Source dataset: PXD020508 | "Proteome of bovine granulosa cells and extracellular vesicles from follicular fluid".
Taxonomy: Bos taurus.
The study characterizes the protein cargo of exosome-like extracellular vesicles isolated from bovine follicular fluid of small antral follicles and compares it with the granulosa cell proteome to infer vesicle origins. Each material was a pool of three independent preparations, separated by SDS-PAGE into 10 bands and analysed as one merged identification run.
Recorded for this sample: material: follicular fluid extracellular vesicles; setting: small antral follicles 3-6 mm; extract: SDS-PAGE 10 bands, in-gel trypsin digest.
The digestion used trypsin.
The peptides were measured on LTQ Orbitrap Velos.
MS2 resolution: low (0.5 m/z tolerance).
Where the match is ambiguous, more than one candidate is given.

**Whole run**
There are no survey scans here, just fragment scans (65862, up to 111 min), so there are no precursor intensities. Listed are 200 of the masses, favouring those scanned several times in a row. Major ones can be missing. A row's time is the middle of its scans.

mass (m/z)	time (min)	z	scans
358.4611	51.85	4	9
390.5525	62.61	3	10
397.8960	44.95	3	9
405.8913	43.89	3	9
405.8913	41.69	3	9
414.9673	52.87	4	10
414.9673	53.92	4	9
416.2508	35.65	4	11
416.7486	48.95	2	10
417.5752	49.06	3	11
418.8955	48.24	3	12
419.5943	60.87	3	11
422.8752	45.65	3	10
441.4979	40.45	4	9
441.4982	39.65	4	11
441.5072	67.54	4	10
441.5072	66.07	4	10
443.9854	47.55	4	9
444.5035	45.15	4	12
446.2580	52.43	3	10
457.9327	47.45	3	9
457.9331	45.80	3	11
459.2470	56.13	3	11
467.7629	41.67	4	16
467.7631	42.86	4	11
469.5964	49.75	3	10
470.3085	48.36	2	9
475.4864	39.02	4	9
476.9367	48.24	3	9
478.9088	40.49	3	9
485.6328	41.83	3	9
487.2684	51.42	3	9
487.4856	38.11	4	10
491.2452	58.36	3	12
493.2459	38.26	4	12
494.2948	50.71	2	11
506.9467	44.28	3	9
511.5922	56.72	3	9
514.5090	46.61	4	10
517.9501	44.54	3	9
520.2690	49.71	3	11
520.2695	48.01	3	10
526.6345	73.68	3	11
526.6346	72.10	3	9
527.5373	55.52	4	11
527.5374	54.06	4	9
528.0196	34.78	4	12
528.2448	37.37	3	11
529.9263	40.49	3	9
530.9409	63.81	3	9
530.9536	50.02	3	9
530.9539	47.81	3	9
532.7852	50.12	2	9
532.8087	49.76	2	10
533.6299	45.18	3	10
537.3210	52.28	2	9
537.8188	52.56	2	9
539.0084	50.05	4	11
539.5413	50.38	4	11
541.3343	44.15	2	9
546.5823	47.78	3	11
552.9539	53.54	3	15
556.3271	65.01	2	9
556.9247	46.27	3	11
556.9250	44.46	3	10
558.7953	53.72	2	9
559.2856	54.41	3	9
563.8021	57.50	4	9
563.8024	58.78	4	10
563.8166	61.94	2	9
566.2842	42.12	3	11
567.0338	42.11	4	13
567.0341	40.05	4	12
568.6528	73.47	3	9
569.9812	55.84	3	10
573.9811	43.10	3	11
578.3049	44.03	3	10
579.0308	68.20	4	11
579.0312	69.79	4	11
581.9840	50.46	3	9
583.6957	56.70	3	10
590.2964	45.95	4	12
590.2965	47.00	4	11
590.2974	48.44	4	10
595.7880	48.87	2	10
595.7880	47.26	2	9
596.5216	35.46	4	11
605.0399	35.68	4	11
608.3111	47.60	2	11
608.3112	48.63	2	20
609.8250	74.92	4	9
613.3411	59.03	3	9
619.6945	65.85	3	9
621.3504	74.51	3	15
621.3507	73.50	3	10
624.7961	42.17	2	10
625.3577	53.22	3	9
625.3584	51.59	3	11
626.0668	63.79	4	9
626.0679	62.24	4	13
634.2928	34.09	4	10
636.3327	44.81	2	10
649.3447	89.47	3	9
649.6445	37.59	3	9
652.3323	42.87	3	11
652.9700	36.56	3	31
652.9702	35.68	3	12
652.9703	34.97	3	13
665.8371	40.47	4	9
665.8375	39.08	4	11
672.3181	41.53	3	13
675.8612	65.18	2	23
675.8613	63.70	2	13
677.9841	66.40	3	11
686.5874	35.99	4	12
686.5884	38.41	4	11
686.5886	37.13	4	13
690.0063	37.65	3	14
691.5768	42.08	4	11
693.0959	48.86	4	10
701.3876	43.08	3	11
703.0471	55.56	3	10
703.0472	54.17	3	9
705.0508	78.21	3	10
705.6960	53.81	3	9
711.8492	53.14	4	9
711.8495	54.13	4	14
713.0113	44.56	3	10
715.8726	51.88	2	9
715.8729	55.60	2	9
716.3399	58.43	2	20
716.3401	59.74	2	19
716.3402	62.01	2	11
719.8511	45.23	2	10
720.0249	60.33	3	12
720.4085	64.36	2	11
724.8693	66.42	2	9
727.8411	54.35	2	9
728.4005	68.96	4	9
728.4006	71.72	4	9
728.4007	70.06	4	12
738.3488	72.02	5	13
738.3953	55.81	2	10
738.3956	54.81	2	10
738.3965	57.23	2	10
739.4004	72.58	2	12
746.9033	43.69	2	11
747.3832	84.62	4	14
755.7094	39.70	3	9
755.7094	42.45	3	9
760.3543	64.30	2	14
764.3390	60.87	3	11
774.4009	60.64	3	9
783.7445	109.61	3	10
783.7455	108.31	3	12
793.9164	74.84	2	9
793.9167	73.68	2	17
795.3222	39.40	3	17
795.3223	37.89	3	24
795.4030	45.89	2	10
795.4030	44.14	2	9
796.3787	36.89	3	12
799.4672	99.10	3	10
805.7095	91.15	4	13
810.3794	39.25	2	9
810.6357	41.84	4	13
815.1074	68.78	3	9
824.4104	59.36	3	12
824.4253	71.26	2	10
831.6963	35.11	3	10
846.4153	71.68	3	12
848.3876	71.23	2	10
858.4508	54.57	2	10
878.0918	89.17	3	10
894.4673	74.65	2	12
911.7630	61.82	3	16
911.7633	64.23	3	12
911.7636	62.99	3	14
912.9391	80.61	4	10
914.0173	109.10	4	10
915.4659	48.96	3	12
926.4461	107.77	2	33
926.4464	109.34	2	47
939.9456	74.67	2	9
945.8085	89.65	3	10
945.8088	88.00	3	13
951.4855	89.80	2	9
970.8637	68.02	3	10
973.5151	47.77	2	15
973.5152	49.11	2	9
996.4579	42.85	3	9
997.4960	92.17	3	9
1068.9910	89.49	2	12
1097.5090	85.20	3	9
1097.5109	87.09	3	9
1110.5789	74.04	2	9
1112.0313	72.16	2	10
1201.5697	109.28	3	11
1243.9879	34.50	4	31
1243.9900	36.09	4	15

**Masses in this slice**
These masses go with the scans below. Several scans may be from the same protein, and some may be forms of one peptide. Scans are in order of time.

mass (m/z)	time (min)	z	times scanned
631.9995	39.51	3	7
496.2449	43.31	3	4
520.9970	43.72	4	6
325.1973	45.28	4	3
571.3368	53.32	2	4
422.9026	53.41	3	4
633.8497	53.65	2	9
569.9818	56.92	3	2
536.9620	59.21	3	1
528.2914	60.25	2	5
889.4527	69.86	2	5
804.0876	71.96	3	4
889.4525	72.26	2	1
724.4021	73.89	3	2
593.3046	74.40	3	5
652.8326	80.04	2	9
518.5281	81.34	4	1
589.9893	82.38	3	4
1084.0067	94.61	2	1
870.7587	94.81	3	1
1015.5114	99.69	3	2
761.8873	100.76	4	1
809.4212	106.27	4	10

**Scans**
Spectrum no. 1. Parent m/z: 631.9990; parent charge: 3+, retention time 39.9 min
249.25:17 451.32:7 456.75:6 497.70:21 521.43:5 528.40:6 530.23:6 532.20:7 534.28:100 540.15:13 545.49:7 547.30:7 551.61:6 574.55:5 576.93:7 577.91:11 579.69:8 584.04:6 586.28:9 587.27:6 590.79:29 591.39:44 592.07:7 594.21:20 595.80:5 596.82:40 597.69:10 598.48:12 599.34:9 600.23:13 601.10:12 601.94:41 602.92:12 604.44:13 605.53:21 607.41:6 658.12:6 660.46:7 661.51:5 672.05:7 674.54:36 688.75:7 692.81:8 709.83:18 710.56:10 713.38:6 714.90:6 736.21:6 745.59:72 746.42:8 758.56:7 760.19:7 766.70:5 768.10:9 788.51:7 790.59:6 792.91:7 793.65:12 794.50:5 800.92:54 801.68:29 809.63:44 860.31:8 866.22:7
Identified fragments: 532.20 y4, 660.46 y5 +K, 594.21 y10^2, 674.54 y11^2 +C(cam), 709.83 y12^2 +A, 745.59 y13^2 +A, 809.63 y14^2 +Q, 540.15 y14^3, 577.91 y15^3 +I, 547.30 b5, 860.31 b15^2, 249.25 a2, 497.70 b9^2 or y13^3
Call: YIQAAC(cam)KTGQIKEVER, almost certain
From: Clathrin heavy chain 1 (CLTC, P49951)

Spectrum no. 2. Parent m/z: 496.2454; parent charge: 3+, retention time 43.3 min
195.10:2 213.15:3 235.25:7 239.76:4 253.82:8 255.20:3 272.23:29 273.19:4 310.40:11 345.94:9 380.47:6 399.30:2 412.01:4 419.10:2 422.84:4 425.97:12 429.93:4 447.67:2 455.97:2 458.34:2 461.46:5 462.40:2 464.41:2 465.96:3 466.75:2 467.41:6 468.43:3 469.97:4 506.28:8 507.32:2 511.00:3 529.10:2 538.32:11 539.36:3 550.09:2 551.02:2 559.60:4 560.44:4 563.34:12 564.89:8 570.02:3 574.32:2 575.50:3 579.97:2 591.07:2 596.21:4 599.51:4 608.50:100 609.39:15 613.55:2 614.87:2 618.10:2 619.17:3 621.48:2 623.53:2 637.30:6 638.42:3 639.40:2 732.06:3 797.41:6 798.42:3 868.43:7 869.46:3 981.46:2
Identified fragments: 467.41 y3 +YER, 538.32 y4 +A, 637.30 y5 +V, 797.41 y6 +C(cam), 868.43 y7 +A, 981.46 y8 +L, 608.50 y10^2 +PH, 272.23 b2 +RD, 506.28 b4 +PH, 253.82 b4^2, 310.40 b5^2 +L, 345.94 b6^2 +A, 511.00 b9^2 +C(cam)VA, 255.20 b2-NH3, 425.97 b7^2 or y7-H2O^2, 507.32 b4 iso1, 539.36 y4 iso1, 638.42 y5 iso1, 798.42 y6 iso1, 869.46 y7 iso1
Call: RDPHLAC(cam)VAYER, almost certain
From: Clathrin heavy chain 1 (CLTC, P49951)

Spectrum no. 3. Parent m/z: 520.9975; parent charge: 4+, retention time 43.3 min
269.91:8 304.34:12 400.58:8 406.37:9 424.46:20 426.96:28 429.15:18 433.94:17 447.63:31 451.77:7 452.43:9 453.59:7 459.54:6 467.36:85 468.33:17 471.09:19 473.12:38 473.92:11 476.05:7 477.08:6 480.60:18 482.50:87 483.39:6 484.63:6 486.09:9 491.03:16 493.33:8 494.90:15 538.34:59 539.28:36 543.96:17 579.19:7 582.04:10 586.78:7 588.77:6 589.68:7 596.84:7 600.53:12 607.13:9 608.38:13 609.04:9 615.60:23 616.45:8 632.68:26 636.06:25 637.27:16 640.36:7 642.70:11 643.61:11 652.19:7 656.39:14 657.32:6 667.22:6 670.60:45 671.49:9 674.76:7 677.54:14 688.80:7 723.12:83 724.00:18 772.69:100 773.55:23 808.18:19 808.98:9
Identified fragments: nothing assigned
Call: no confident match

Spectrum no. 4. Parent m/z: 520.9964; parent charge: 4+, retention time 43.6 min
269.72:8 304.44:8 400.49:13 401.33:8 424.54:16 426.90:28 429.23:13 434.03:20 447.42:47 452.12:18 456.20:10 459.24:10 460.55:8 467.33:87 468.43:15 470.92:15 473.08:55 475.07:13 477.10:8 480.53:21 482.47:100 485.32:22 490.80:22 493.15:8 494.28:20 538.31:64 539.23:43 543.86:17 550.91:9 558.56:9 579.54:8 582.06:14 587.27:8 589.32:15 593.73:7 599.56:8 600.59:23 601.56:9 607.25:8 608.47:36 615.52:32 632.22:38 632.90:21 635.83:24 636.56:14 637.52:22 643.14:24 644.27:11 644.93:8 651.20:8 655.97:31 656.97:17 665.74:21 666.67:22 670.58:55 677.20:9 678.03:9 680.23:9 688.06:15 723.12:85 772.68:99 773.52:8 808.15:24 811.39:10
Identified fragments: 304.44 y2 +ER, 467.33 y3 +Y, 538.31 y4 +A, 269.72 y4^2, 637.52 y5 +V, 608.47 y10^2, 434.03 b6^2, 607.25 b9^2 +PHL, 643.14 b10^2 +A, 723.12 b11^2 +C(cam), 772.68 b12^2 +V, 808.15 b13^2 +A, 482.47 b7^2 or b11^3, 550.91 b8^2 or y9-H2O^2, 468.43 y3 iso1
Call: YC(cam)EK(me)RDPHLAC(cam)VAYER, less likely / YC(cam)EKR(me)DPHLAC(cam)VAYER, less likely / YC(cam)E(me)KRDPHLAC(cam)VAYER, less likely / YC(cam)EKRD(me)PHLAC(cam)VAYER, less likely
From: Clathrin heavy chain 1 (CLTC, P49951)

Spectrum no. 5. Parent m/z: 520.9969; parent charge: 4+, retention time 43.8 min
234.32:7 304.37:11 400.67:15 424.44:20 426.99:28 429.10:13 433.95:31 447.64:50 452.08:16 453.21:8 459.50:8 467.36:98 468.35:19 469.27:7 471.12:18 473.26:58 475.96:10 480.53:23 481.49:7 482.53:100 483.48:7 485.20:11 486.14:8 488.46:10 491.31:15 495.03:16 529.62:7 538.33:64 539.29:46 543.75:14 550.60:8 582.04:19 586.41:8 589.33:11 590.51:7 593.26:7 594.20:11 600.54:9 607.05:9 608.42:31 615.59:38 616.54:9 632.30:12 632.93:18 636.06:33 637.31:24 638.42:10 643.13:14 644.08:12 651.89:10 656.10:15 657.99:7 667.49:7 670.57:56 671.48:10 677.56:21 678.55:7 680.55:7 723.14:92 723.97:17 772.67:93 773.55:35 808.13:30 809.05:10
Against scan 2, the neutral mass is about 594.24 Da heavier. Shared peaks include scan 2's y3, y4, y5 and y10^2. Moved by the same mass, divided by the ion's charge: that scan's b6^2 to 643.13 (b10^2 here).
Identified fragments: 304.37 y2 +ER, 467.36 y3 +Y, 538.33 y4 +A, 637.31 y5 +V, 491.31 y8^2 +LAC(cam), 608.42 y10^2 +PH, 433.95 b6^2, 643.13 b10^2, 723.14 b11^2 +C(cam), 772.67 b12^2 +V, 482.53 b7^2 or b11^3, 808.13 b13^2 or y13^2, 468.35 y3 iso1, 638.42 y5 iso1
Call: YC(pam)EKRDPHLAC(cam)VAYER, more likely than not
From: Clathrin heavy chain 1 (CLTC, P49951), if the peptide is right

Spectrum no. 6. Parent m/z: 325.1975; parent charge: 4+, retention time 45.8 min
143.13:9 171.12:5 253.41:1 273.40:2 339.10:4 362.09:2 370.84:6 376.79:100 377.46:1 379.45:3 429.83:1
Identified fragments: 273.40 y4^2, 379.45 y6^2 +PD, 339.10 y8^3 +RT, 376.79 y9^3 +L, 171.12 b2 +GI, 143.13 a2
Call: GILRTPDTIRR, almost certain
From: Clathrin heavy chain 1 (CLTC, P49951)

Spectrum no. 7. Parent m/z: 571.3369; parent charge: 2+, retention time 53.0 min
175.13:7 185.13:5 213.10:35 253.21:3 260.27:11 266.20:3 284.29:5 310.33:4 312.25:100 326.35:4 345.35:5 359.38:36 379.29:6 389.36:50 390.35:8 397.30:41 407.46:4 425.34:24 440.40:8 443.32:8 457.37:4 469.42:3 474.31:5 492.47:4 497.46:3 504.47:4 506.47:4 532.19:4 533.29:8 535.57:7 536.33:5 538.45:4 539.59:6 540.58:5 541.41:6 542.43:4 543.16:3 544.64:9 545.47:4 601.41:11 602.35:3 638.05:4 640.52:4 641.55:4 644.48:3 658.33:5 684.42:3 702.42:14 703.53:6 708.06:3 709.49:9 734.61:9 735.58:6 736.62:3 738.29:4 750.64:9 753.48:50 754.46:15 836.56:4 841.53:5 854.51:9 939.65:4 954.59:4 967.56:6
Identified fragments: 175.13 y1 +R, 389.36 y3 +TI, 504.47 y4 +D, 601.41 y5 +P, 702.42 y6 +T, 284.29 b3 +GIL, 440.40 b4 +R, 541.41 b5 +T, 753.48 b7 +PD, 854.51 b8 +T, 967.56 b9 +I, 684.42 y6-H2O, 841.53 y7-NH3, 954.59 y8-NH3, 266.20 b3-H2O, 836.56 b8-H2O, 939.65 a9, 390.35 y3 iso1, 602.35 y5 iso1, 703.53 y6 iso1, 754.46 b7 iso1
Call: GILRTPDTIR, almost certain
From: Clathrin heavy chain 1 (CLTC, P49951)

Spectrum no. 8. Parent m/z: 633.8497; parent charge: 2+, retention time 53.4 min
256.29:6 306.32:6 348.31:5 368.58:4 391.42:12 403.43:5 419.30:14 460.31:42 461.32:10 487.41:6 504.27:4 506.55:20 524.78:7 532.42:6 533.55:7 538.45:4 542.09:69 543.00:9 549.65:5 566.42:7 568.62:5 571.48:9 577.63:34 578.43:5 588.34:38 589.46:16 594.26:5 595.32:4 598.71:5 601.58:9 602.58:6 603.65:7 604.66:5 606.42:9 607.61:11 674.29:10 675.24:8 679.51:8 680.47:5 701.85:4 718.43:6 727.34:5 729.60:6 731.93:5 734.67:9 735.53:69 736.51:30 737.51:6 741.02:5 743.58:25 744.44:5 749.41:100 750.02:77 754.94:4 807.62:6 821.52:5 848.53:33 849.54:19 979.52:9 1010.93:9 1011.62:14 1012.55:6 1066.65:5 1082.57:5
Identified fragments: 460.31 y4, 588.34 y5 +K, 735.53 y6 +F, 848.53 y7 +L, 1011.62 y8 +Y, 506.55 y8^2, 1082.57 y9 +A, 542.09 y9^2, 577.63 y10^2 +A, 256.29 b3 +IAA, 419.30 b4 +Y, 532.42 b5 +L, 679.51 b6 +F, 807.62 b7 +K, 718.43 y6-NH3, 391.42 a4, 461.32 y4 iso1, 589.46 y5 iso1, 736.51 y6 iso1, 849.54 y7 iso1, 1012.55 y8 iso1
Call: IAAYLFKGNNR, almost certain
From: Clathrin heavy chain 1 (CLTC, P49951)

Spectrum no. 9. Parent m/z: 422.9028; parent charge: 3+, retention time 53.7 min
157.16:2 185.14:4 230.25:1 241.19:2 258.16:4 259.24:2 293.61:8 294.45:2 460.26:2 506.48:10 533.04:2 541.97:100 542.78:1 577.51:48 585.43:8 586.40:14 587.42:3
Same neutral mass as scan 8, at another charge and at about the same time. The peaks in common include that scan's y4, y8^2, y9^2 and y10^2.
Identified fragments: 460.26 y4, 506.48 y8^2, 541.97 y9^2 +A, 577.51 y10^2 +A, 185.14 b2 +IA
Call: IAAYLFKGNNR, almost certain
From: Clathrin heavy chain 1 (CLTC, P49951)

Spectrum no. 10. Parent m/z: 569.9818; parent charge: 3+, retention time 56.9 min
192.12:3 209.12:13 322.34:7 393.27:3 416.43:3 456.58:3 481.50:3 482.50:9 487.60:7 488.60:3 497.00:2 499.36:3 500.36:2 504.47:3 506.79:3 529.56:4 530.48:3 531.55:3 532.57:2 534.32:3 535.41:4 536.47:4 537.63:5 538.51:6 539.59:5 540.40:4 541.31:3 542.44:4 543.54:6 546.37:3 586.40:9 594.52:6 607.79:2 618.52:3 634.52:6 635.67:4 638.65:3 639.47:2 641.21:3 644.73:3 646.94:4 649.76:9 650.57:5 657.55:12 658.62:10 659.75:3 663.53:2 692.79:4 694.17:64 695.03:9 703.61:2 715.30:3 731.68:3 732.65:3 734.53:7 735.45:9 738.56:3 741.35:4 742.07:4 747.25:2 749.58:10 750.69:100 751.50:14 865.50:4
Identified fragments: 416.43 y3 +LQR, 586.40 y5 +GL, 657.55 y6 +A, 694.17 y12^2, 750.69 y13^2 +I, 209.12 b2 +AH, 322.34 b3 +I, 634.52 b6 +AQL, 649.76 y11-H2O^2
Call: AHIAQLC(cam)EKAGLLQR, almost certain
From: Clathrin heavy chain 1 (CLTC, P49951)

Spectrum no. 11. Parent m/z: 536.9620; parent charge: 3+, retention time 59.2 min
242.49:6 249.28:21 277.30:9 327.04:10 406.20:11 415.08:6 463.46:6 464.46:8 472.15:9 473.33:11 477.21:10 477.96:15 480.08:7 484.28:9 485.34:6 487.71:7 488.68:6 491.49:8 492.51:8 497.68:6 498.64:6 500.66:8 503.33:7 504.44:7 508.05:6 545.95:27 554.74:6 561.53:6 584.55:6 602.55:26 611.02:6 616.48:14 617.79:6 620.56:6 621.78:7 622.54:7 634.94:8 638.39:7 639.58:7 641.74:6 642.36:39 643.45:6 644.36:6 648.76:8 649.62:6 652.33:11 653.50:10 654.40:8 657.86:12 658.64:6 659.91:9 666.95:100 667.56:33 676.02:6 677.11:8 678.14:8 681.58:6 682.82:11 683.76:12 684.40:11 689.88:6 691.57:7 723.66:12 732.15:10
Identified fragments: 473.33 y4, 464.46 y8^2, 545.95 y9^2 +Y, 602.55 y10^2 +I, 666.95 y11^2 +E, 723.66 y12^2 +I, 277.30 b2 +YI, 406.20 b3 +E, 249.28 a2
Call: YIEIYVQKVNPSR, almost certain
From: Clathrin heavy chain 1 (CLTC, P49951)

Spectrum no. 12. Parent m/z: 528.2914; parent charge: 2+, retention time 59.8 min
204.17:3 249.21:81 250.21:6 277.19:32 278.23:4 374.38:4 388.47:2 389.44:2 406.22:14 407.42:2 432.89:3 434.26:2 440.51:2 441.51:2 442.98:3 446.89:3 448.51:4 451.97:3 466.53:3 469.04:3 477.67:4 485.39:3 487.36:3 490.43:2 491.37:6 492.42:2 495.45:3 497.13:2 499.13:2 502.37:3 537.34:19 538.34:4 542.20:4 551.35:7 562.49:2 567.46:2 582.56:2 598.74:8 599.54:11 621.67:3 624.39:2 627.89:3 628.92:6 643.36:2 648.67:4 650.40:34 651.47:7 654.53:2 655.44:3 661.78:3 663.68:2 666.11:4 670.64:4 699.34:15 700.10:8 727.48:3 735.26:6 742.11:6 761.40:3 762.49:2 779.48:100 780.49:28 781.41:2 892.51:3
Identified fragments: 374.38 y3 +VQK, 537.34 y4 +Y, 650.40 y5 +I, 779.48 y6 +E, 277.19 b2 +YI, 406.22 b3 +E, 761.40 y6-H2O, 249.21 a2, 407.42 b3 iso1, 538.34 y4 iso1, 651.47 y5 iso1, 780.49 y6 iso1
Call: YIEIYVQK, almost certain
From: Clathrin heavy chain 1 (CLTC, P49951)

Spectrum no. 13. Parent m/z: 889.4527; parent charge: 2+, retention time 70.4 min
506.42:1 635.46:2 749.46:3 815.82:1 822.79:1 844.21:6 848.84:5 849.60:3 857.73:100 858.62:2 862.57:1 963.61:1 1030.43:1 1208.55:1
Identified fragments: 506.42 y4, 635.46 y5 +E
Call: M(ox)AVRNNLAGAEELFAR, about even
From: Clathrin heavy chain 1 (CLTC, P49951), if the peptide is right

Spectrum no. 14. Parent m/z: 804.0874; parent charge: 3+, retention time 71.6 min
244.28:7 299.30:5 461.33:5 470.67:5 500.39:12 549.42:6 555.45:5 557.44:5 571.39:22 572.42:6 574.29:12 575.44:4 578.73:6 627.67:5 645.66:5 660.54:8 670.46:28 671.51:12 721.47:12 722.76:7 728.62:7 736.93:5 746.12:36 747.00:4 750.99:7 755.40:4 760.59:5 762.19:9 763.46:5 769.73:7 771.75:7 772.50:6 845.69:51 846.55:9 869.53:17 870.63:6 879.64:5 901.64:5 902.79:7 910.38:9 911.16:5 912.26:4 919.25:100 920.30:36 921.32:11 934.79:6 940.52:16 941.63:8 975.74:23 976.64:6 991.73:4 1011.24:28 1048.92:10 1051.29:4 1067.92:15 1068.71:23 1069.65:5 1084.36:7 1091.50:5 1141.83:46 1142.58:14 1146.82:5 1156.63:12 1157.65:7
Identified fragments: 244.28 y2 +PK, 500.39 y5 +ANA, 571.39 y6 +A, 670.46 y7 +V, 869.53 y9 +AK, 940.52 y10 +A, 1156.63 y12 +SE, 660.54 y13^2 +Y, 746.12 y15^2 +GN, 845.69 y17^2 +AQ, 919.25 y18^2 +F, 975.74 y19^2 +L, 1011.24 y20^2 +A, 1067.92 y21^2 +N, 1141.83 y22^2 +F, 461.33 b4, 574.29 b5 +L, 721.47 b6 +F, 1091.50 b10, 991.73 b19^2, 1048.92 b20^2 +N, 1084.36 b21^2 +A, 572.42 y6 iso1, 575.44 b5 iso1, 870.63 y9 iso1, 941.63 y10 iso1, 1157.65 y12 iso1
Call: KFNALFAQGNYSEAAKVAANAPK, almost certain
From: Clathrin heavy chain 1 (CLTC, P49951)

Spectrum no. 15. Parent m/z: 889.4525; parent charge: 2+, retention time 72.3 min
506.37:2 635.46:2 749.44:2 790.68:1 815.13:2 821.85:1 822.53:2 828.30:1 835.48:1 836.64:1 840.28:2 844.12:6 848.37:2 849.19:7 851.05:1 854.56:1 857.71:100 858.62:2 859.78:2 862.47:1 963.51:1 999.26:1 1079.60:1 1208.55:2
Identified fragments: 506.37 y4, 835.48 y7 +AEE
Call: M(ox)AVRNNLAGAEELFAR, highly likely
From: Clathrin heavy chain 1 (CLTC, P49951)

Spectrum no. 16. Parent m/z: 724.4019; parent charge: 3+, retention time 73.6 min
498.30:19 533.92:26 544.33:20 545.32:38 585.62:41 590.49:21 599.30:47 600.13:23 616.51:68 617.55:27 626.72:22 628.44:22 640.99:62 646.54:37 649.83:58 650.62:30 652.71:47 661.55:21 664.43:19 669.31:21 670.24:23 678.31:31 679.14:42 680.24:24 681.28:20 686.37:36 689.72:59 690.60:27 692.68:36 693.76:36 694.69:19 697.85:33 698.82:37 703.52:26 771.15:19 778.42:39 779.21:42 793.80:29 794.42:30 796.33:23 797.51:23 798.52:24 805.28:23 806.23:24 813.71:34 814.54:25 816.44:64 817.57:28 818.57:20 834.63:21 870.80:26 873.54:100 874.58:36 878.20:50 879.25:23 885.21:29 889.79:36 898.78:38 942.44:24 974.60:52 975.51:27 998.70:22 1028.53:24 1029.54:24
Identified fragments: 545.32 y4, 616.51 y5 +A, 703.52 y6 +S, 816.44 y7 +I, 873.54 y8 +G, 974.60 y9 +T, 652.71 y17^3, 649.83 b11^2, 778.42 b14^2 +GIS, 878.20 b16^2 +AQ, 798.52 y7-H2O, 533.92 b9-H2O^2, 544.33 b5 or y10^2, 942.44 b17^2 or y16^2, 617.55 y5 iso1, 817.57 y7 iso1, 874.58 y8 iso1, 975.51 y9 iso1
Call: TDAKQKWLLLTGISAQQNR, almost certain
From: Clathrin heavy chain 1 (CLTC, P49951)

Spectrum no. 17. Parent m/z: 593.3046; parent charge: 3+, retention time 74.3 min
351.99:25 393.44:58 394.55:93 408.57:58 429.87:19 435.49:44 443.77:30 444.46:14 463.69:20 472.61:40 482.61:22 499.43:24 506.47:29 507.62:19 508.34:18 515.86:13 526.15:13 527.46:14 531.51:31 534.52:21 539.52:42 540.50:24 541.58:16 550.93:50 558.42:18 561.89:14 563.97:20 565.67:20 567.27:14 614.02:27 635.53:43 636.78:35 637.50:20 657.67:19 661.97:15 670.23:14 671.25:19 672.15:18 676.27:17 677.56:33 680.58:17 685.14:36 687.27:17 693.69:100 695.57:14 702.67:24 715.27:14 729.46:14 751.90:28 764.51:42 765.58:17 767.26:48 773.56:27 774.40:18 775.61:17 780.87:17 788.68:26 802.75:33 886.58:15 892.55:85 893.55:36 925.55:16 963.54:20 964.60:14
Identified fragments: 393.44 y3 +FAR, 506.47 y4 +L, 635.53 y5 +E, 764.51 y6 +E, 892.55 y8 +GA, 963.54 y9 +A, 482.61 y9^2, 351.99 b6^2, 408.57 b7^2 +L, 886.58 b8 +A, 443.77 b8^2, 472.61 b9^2 +G, 636.78 b12^2 +AEE, 693.69 b13^2 +L, 767.26 b14^2 +F, 802.75 b15^2 +A, 925.55 b9-H2O, 765.58 y6 iso1, 893.55 y8 iso1, 964.60 y9 iso1
Call: M(ox)AVRNNLAGAEELFAR, almost certain
From: Clathrin heavy chain 1 (CLTC, P49951)

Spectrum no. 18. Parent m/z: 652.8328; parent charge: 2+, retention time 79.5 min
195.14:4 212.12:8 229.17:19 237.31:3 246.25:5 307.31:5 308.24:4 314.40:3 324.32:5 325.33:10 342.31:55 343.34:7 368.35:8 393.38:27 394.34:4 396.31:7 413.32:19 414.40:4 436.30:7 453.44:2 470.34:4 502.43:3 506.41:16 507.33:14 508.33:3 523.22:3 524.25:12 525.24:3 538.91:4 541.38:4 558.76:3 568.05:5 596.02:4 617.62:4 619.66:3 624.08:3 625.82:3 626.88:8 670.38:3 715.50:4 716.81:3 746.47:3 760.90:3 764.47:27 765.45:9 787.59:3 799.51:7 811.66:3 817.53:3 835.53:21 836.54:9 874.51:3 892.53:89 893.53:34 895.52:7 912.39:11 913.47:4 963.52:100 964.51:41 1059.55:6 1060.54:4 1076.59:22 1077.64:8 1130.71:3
Compared with scan 17, the neutral mass is about 473.24 Da lighter. Shared peaks include scan 17's y3, y4, y6, y8 and y9. Shifted by that mass: scan 17's b8 to 413.32 (b4 here).
Identified fragments: 246.25 y2 +AR, 393.38 y3 +F, 506.41 y4 +L, 764.47 y6 +EE, 835.53 y7 +A, 892.53 y8 +G, 963.52 y9 +A, 1076.59 y10 +L, 538.91 y10^2, 596.02 y11^2 +N, 229.17 b2 +NN, 342.31 b3 +L, 413.32 b4 +A, 470.34 b5 +G, 541.38 b6 +A, 670.38 b7 +E, 799.51 b8 +E, 912.39 b9 +L, 1059.55 b10 +F, 1130.71 b11 +A, 746.47 y6-H2O, 817.53 y7-H2O, 874.51 y8-H2O, 212.12 b2-NH3, 324.32 b3-H2O, 325.33 b3-NH3, 396.31 b4-NH3, 524.25 b6-NH3, 895.52 b9-NH3, 314.40 a3, 394.34 y3 iso1, 414.40 b4 iso1, 525.24 b6-NH3 iso1, 765.45 y6 iso1, 836.54 y7 iso1, 893.53 y8 iso1, 913.47 b9 iso1, 964.51 y9 iso1, 1060.54 b10 iso1, 1077.64 y10 iso1
Call: NNLAGAEELFAR, almost certain
From: Clathrin heavy chain 1 (CLTC, P49951)

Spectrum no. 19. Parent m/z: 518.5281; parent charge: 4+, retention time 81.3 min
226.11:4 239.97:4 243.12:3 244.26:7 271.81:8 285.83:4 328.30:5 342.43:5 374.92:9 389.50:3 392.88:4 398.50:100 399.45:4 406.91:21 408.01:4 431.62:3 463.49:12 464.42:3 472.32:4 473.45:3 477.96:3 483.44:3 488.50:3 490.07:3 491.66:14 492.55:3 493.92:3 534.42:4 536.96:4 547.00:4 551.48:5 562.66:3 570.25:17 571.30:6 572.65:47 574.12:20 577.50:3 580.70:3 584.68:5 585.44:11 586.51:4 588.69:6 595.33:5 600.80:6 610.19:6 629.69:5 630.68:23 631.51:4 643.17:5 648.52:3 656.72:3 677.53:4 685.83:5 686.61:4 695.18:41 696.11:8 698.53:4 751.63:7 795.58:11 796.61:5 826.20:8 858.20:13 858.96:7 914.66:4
Identified fragments: 244.26 y2 +PK, 574.12 y9^2, 630.68 y10^2 +L, 695.18 y11^2 +E, 406.91 b6^2, 463.49 b7^2 +L, 858.20 b13^2, 572.65 b13^3, 795.58 y7-H2O, 491.66 y8-H2O^2 or y8-NH3^2, 570.25 b4 or y5, 796.61 y7-H2O iso1
Call: M(ox)REHLELFWSRVNIPK, almost certain
From: Clathrin heavy chain 1 (CLTC, P49951)

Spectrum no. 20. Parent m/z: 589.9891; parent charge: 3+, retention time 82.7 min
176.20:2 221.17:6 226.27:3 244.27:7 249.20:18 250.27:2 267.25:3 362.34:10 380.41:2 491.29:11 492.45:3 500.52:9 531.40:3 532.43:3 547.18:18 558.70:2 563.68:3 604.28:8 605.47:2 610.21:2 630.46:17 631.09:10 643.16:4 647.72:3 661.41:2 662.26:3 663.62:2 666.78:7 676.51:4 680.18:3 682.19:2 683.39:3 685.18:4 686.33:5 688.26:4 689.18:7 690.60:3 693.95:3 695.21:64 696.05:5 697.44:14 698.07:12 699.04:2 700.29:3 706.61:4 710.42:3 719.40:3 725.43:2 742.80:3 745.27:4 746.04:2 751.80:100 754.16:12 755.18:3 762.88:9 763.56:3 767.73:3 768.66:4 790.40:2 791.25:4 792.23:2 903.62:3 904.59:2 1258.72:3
Relative to scan 19, the neutral mass is about 303.14 Da lighter. Recurring here: scan 19's y2, y10^2 and y11^2. Shifted by that mass, divided by the ion's charge: that scan's b13^2 to 706.61 (b11^2 here).
Identified fragments: 244.27 y2 +PK, 500.52 y8^2, 630.46 y10^2 +LF, 695.21 y11^2 +E, 751.80 y12^2 +L, 547.18 y13^3 +H, 267.25 b2 +EH, 706.61 b11^2, 762.88 b12^2 +I, 249.20 b2-H2O, 362.34 b3-H2O, 604.28 b5-H2O, 697.44 b11-H2O^2, 754.16 b12-H2O^2, 491.29 b4-H2O or y8-H2O^2, 605.47 b5-H2O iso1
Call: EHLELFWSRVNIPK, highly likely
From: Clathrin heavy chain 1 (CLTC, P49951)

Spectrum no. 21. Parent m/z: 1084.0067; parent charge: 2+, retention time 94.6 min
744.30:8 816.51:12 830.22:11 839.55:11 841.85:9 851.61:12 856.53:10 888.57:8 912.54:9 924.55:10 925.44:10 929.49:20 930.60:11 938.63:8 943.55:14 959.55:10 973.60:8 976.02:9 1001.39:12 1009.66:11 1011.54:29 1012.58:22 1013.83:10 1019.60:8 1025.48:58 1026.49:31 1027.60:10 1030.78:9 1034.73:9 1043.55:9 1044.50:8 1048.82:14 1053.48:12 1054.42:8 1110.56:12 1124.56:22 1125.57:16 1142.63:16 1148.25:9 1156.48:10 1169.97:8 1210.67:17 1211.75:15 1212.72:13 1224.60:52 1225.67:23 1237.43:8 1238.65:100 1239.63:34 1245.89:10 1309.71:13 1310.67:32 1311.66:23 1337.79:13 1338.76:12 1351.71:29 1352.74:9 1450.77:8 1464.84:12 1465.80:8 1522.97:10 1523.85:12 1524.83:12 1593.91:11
Identified fragments: 851.61 y7, 1025.48 y8 +C(pam), 1124.56 y9 +V, 1238.65 y10 +N, 1351.71 y11 +I, 1464.84 y12 +L, 1593.91 y13 +E, 816.51 b7, 929.49 b8 +I, 1043.55 b9 +N, 1142.63 b10 +V, 912.54 b8-NH3, 930.60 b8 iso1, 1026.49 y8 iso1, 1044.50 b9 iso1, 1239.63 y10 iso1, 1352.74 y11 iso1, 1465.80 y12 iso1
Call: GQC(cam)DLELINVC(pam)NENSLFK, about even
From: Clathrin heavy chain 1 (CLTC, P49951), if the peptide is right

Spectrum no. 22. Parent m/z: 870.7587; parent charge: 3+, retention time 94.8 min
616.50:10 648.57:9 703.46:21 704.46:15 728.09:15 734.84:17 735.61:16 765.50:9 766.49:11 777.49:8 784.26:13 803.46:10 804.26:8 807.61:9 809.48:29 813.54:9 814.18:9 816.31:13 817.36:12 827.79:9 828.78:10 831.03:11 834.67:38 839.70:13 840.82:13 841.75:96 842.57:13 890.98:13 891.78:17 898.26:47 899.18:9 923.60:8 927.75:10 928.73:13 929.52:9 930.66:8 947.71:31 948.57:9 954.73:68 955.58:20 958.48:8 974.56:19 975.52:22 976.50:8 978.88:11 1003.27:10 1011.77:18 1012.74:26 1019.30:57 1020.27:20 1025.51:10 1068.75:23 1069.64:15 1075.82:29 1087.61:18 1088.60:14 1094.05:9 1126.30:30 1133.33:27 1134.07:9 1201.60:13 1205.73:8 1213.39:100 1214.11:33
Identified fragments: 734.84 y12^2, 841.75 y14^2 +NV, 898.26 y15^2 +I, 954.73 y16^2 +L, 1019.30 y17^2 +E, 1075.82 y18^2 +L, 1133.33 y19^2 +D, 1213.39 y20^2 +C(cam), 816.31 b7, 1025.51 b9-H2O
Call: GQC(cam)DLELINVC(pam)NENSLFKSLSR, less likely
From: Clathrin heavy chain 1 (CLTC, P49951), if the peptide is right

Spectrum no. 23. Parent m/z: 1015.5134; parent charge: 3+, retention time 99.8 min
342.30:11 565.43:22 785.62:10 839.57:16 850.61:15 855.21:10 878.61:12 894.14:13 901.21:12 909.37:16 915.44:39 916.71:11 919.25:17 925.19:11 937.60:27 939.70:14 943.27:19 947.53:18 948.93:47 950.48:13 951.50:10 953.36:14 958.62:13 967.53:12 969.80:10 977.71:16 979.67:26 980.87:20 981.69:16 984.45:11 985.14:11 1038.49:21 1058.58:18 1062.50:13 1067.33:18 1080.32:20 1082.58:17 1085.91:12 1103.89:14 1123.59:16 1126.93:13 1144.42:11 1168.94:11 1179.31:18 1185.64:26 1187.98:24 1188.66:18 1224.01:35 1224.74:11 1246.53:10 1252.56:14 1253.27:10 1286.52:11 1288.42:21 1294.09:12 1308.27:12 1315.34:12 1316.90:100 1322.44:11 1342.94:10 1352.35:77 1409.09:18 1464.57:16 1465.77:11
Identified fragments: 839.57 y8, 967.53 y9 +Q, 1038.49 y10 +A, 1185.64 y11 +F, 1067.33 y19^2, 1252.56 y22^2 +EEL, 1288.42 y23^2 +A, 1316.90 y24^2 +G, 1352.35 y25^2 +A, 1409.09 y26^2 +L, 342.30 b3 +NNL, 1103.89 b20^2, 950.48 y9-NH3
Call: NNLAGAEELFARKFNALFAQGNYSEAAK, almost certain
From: Clathrin heavy chain 1 (CLTC, P49951)

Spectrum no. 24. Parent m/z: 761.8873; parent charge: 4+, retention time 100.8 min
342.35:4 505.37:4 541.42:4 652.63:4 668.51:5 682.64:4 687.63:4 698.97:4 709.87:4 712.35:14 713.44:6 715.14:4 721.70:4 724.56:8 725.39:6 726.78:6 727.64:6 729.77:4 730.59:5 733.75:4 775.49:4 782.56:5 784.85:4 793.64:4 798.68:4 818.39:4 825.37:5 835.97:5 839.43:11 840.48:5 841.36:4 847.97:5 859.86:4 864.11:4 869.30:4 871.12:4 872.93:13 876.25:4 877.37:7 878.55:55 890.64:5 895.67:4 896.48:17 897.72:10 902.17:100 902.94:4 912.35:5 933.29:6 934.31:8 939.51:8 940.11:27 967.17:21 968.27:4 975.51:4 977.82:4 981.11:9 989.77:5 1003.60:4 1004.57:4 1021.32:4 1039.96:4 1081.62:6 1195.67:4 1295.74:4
Identified fragments: 839.43 y8, 878.55 y24^3, 902.17 y25^3 +A, 912.35 b9, 967.17 y9 or b27^3, 840.48 y8 iso1
Call: NNLAGAEELFARKFNALFAQGNYSEAAK, highly likely
From: Clathrin heavy chain 1 (CLTC, P49951)

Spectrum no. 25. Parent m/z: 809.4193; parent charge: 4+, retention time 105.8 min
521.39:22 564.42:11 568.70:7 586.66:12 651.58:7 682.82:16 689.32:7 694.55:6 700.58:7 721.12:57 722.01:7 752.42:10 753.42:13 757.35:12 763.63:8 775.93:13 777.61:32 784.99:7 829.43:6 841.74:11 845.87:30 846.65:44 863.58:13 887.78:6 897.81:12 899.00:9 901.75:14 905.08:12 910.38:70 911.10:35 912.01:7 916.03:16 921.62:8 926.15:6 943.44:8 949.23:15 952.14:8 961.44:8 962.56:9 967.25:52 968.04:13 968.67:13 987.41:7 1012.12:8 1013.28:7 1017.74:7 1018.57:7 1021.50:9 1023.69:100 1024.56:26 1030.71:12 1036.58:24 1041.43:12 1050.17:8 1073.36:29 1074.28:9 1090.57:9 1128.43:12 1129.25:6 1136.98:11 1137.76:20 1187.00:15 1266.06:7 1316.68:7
Identified fragments: 1041.43 y8, 521.39 y8^2, 721.12 y12^2, 777.61 y13^2 +I, 845.87 y14^2 +H, 564.42 y14^3, 910.38 y15^2 +E, 967.25 y16^2 +I, 1023.69 y17^2 +L, 682.82 y17^3, 1073.36 y18^2 +V, 1136.98 y19^2 +Q, 1187.00 y20^2 +V, 916.03 y24^3, 987.41 y26^3 +DV, 863.58 b8, 962.56 b9 +V, 1090.57 b10 +Q, 841.74 b15^2
Call: KFDVNTSAVQVLIEHIGNLDRAYEFAER, almost certain
From: Clathrin heavy chain 1 (CLTC, P49951)

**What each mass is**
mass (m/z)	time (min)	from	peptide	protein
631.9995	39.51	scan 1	YIQAAC(cam)KTGQIKEVER	CLTC
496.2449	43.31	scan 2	RDPHLAC(cam)VAYER	CLTC
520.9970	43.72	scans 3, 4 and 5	YC(pam)EKRDPHLAC(cam)VAYER (uncertain)	CLTC, if the peptide is right
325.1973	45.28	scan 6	GILRTPDTIRR	CLTC
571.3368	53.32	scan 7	GILRTPDTIR	CLTC
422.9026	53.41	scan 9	IAAYLFKGNNR	CLTC
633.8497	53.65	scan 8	IAAYLFKGNNR	CLTC
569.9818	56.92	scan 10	AHIAQLC(cam)EKAGLLQR	CLTC
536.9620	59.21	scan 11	YIEIYVQKVNPSR	CLTC
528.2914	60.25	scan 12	YIEIYVQK	CLTC
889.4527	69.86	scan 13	M(ox)AVRNNLAGAEELFAR (uncertain)	CLTC, if the peptide is right
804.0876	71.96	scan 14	KFNALFAQGNYSEAAKVAANAPK	CLTC
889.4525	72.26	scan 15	M(ox)AVRNNLAGAEELFAR	CLTC
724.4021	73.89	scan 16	TDAKQKWLLLTGISAQQNR	CLTC
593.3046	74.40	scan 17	M(ox)AVRNNLAGAEELFAR	CLTC
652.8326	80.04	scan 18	NNLAGAEELFAR	CLTC
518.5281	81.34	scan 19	M(ox)REHLELFWSRVNIPK	CLTC
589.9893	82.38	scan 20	EHLELFWSRVNIPK	CLTC
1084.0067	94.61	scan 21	GQC(cam)DLELINVC(pam)NENSLFK (only a guess)	CLTC, if the peptide is right
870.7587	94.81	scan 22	GQC(cam)DLELINVC(pam)NENSLFKSLSR (only a guess)	CLTC, if the peptide is right
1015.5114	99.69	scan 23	NNLAGAEELFARKFNALFAQGNYSEAAK	CLTC
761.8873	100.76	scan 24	NNLAGAEELFARKFNALFAQGNYSEAAK	CLTC
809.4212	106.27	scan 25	KFDVNTSAVQVLIEHIGNLDRAYEFAER	CLTC

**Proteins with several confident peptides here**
- Scans 1, 2, 4, 6, 7, 8, 9, 10, 11, 12, 14, 15, 16, 17, 18, 19, 20, 23, 24 and 25: 17 peptides of Clathrin heavy chain 1 (CLTC, P49951). These scans cover residues 158-176, 351-400, 611-625, 731-746, 799-811, 908-923, 1074-1101, 1332-1347 and 1510-1520 of its 1675 residues. Scans 5, 13, 21 and 22 may belong here too.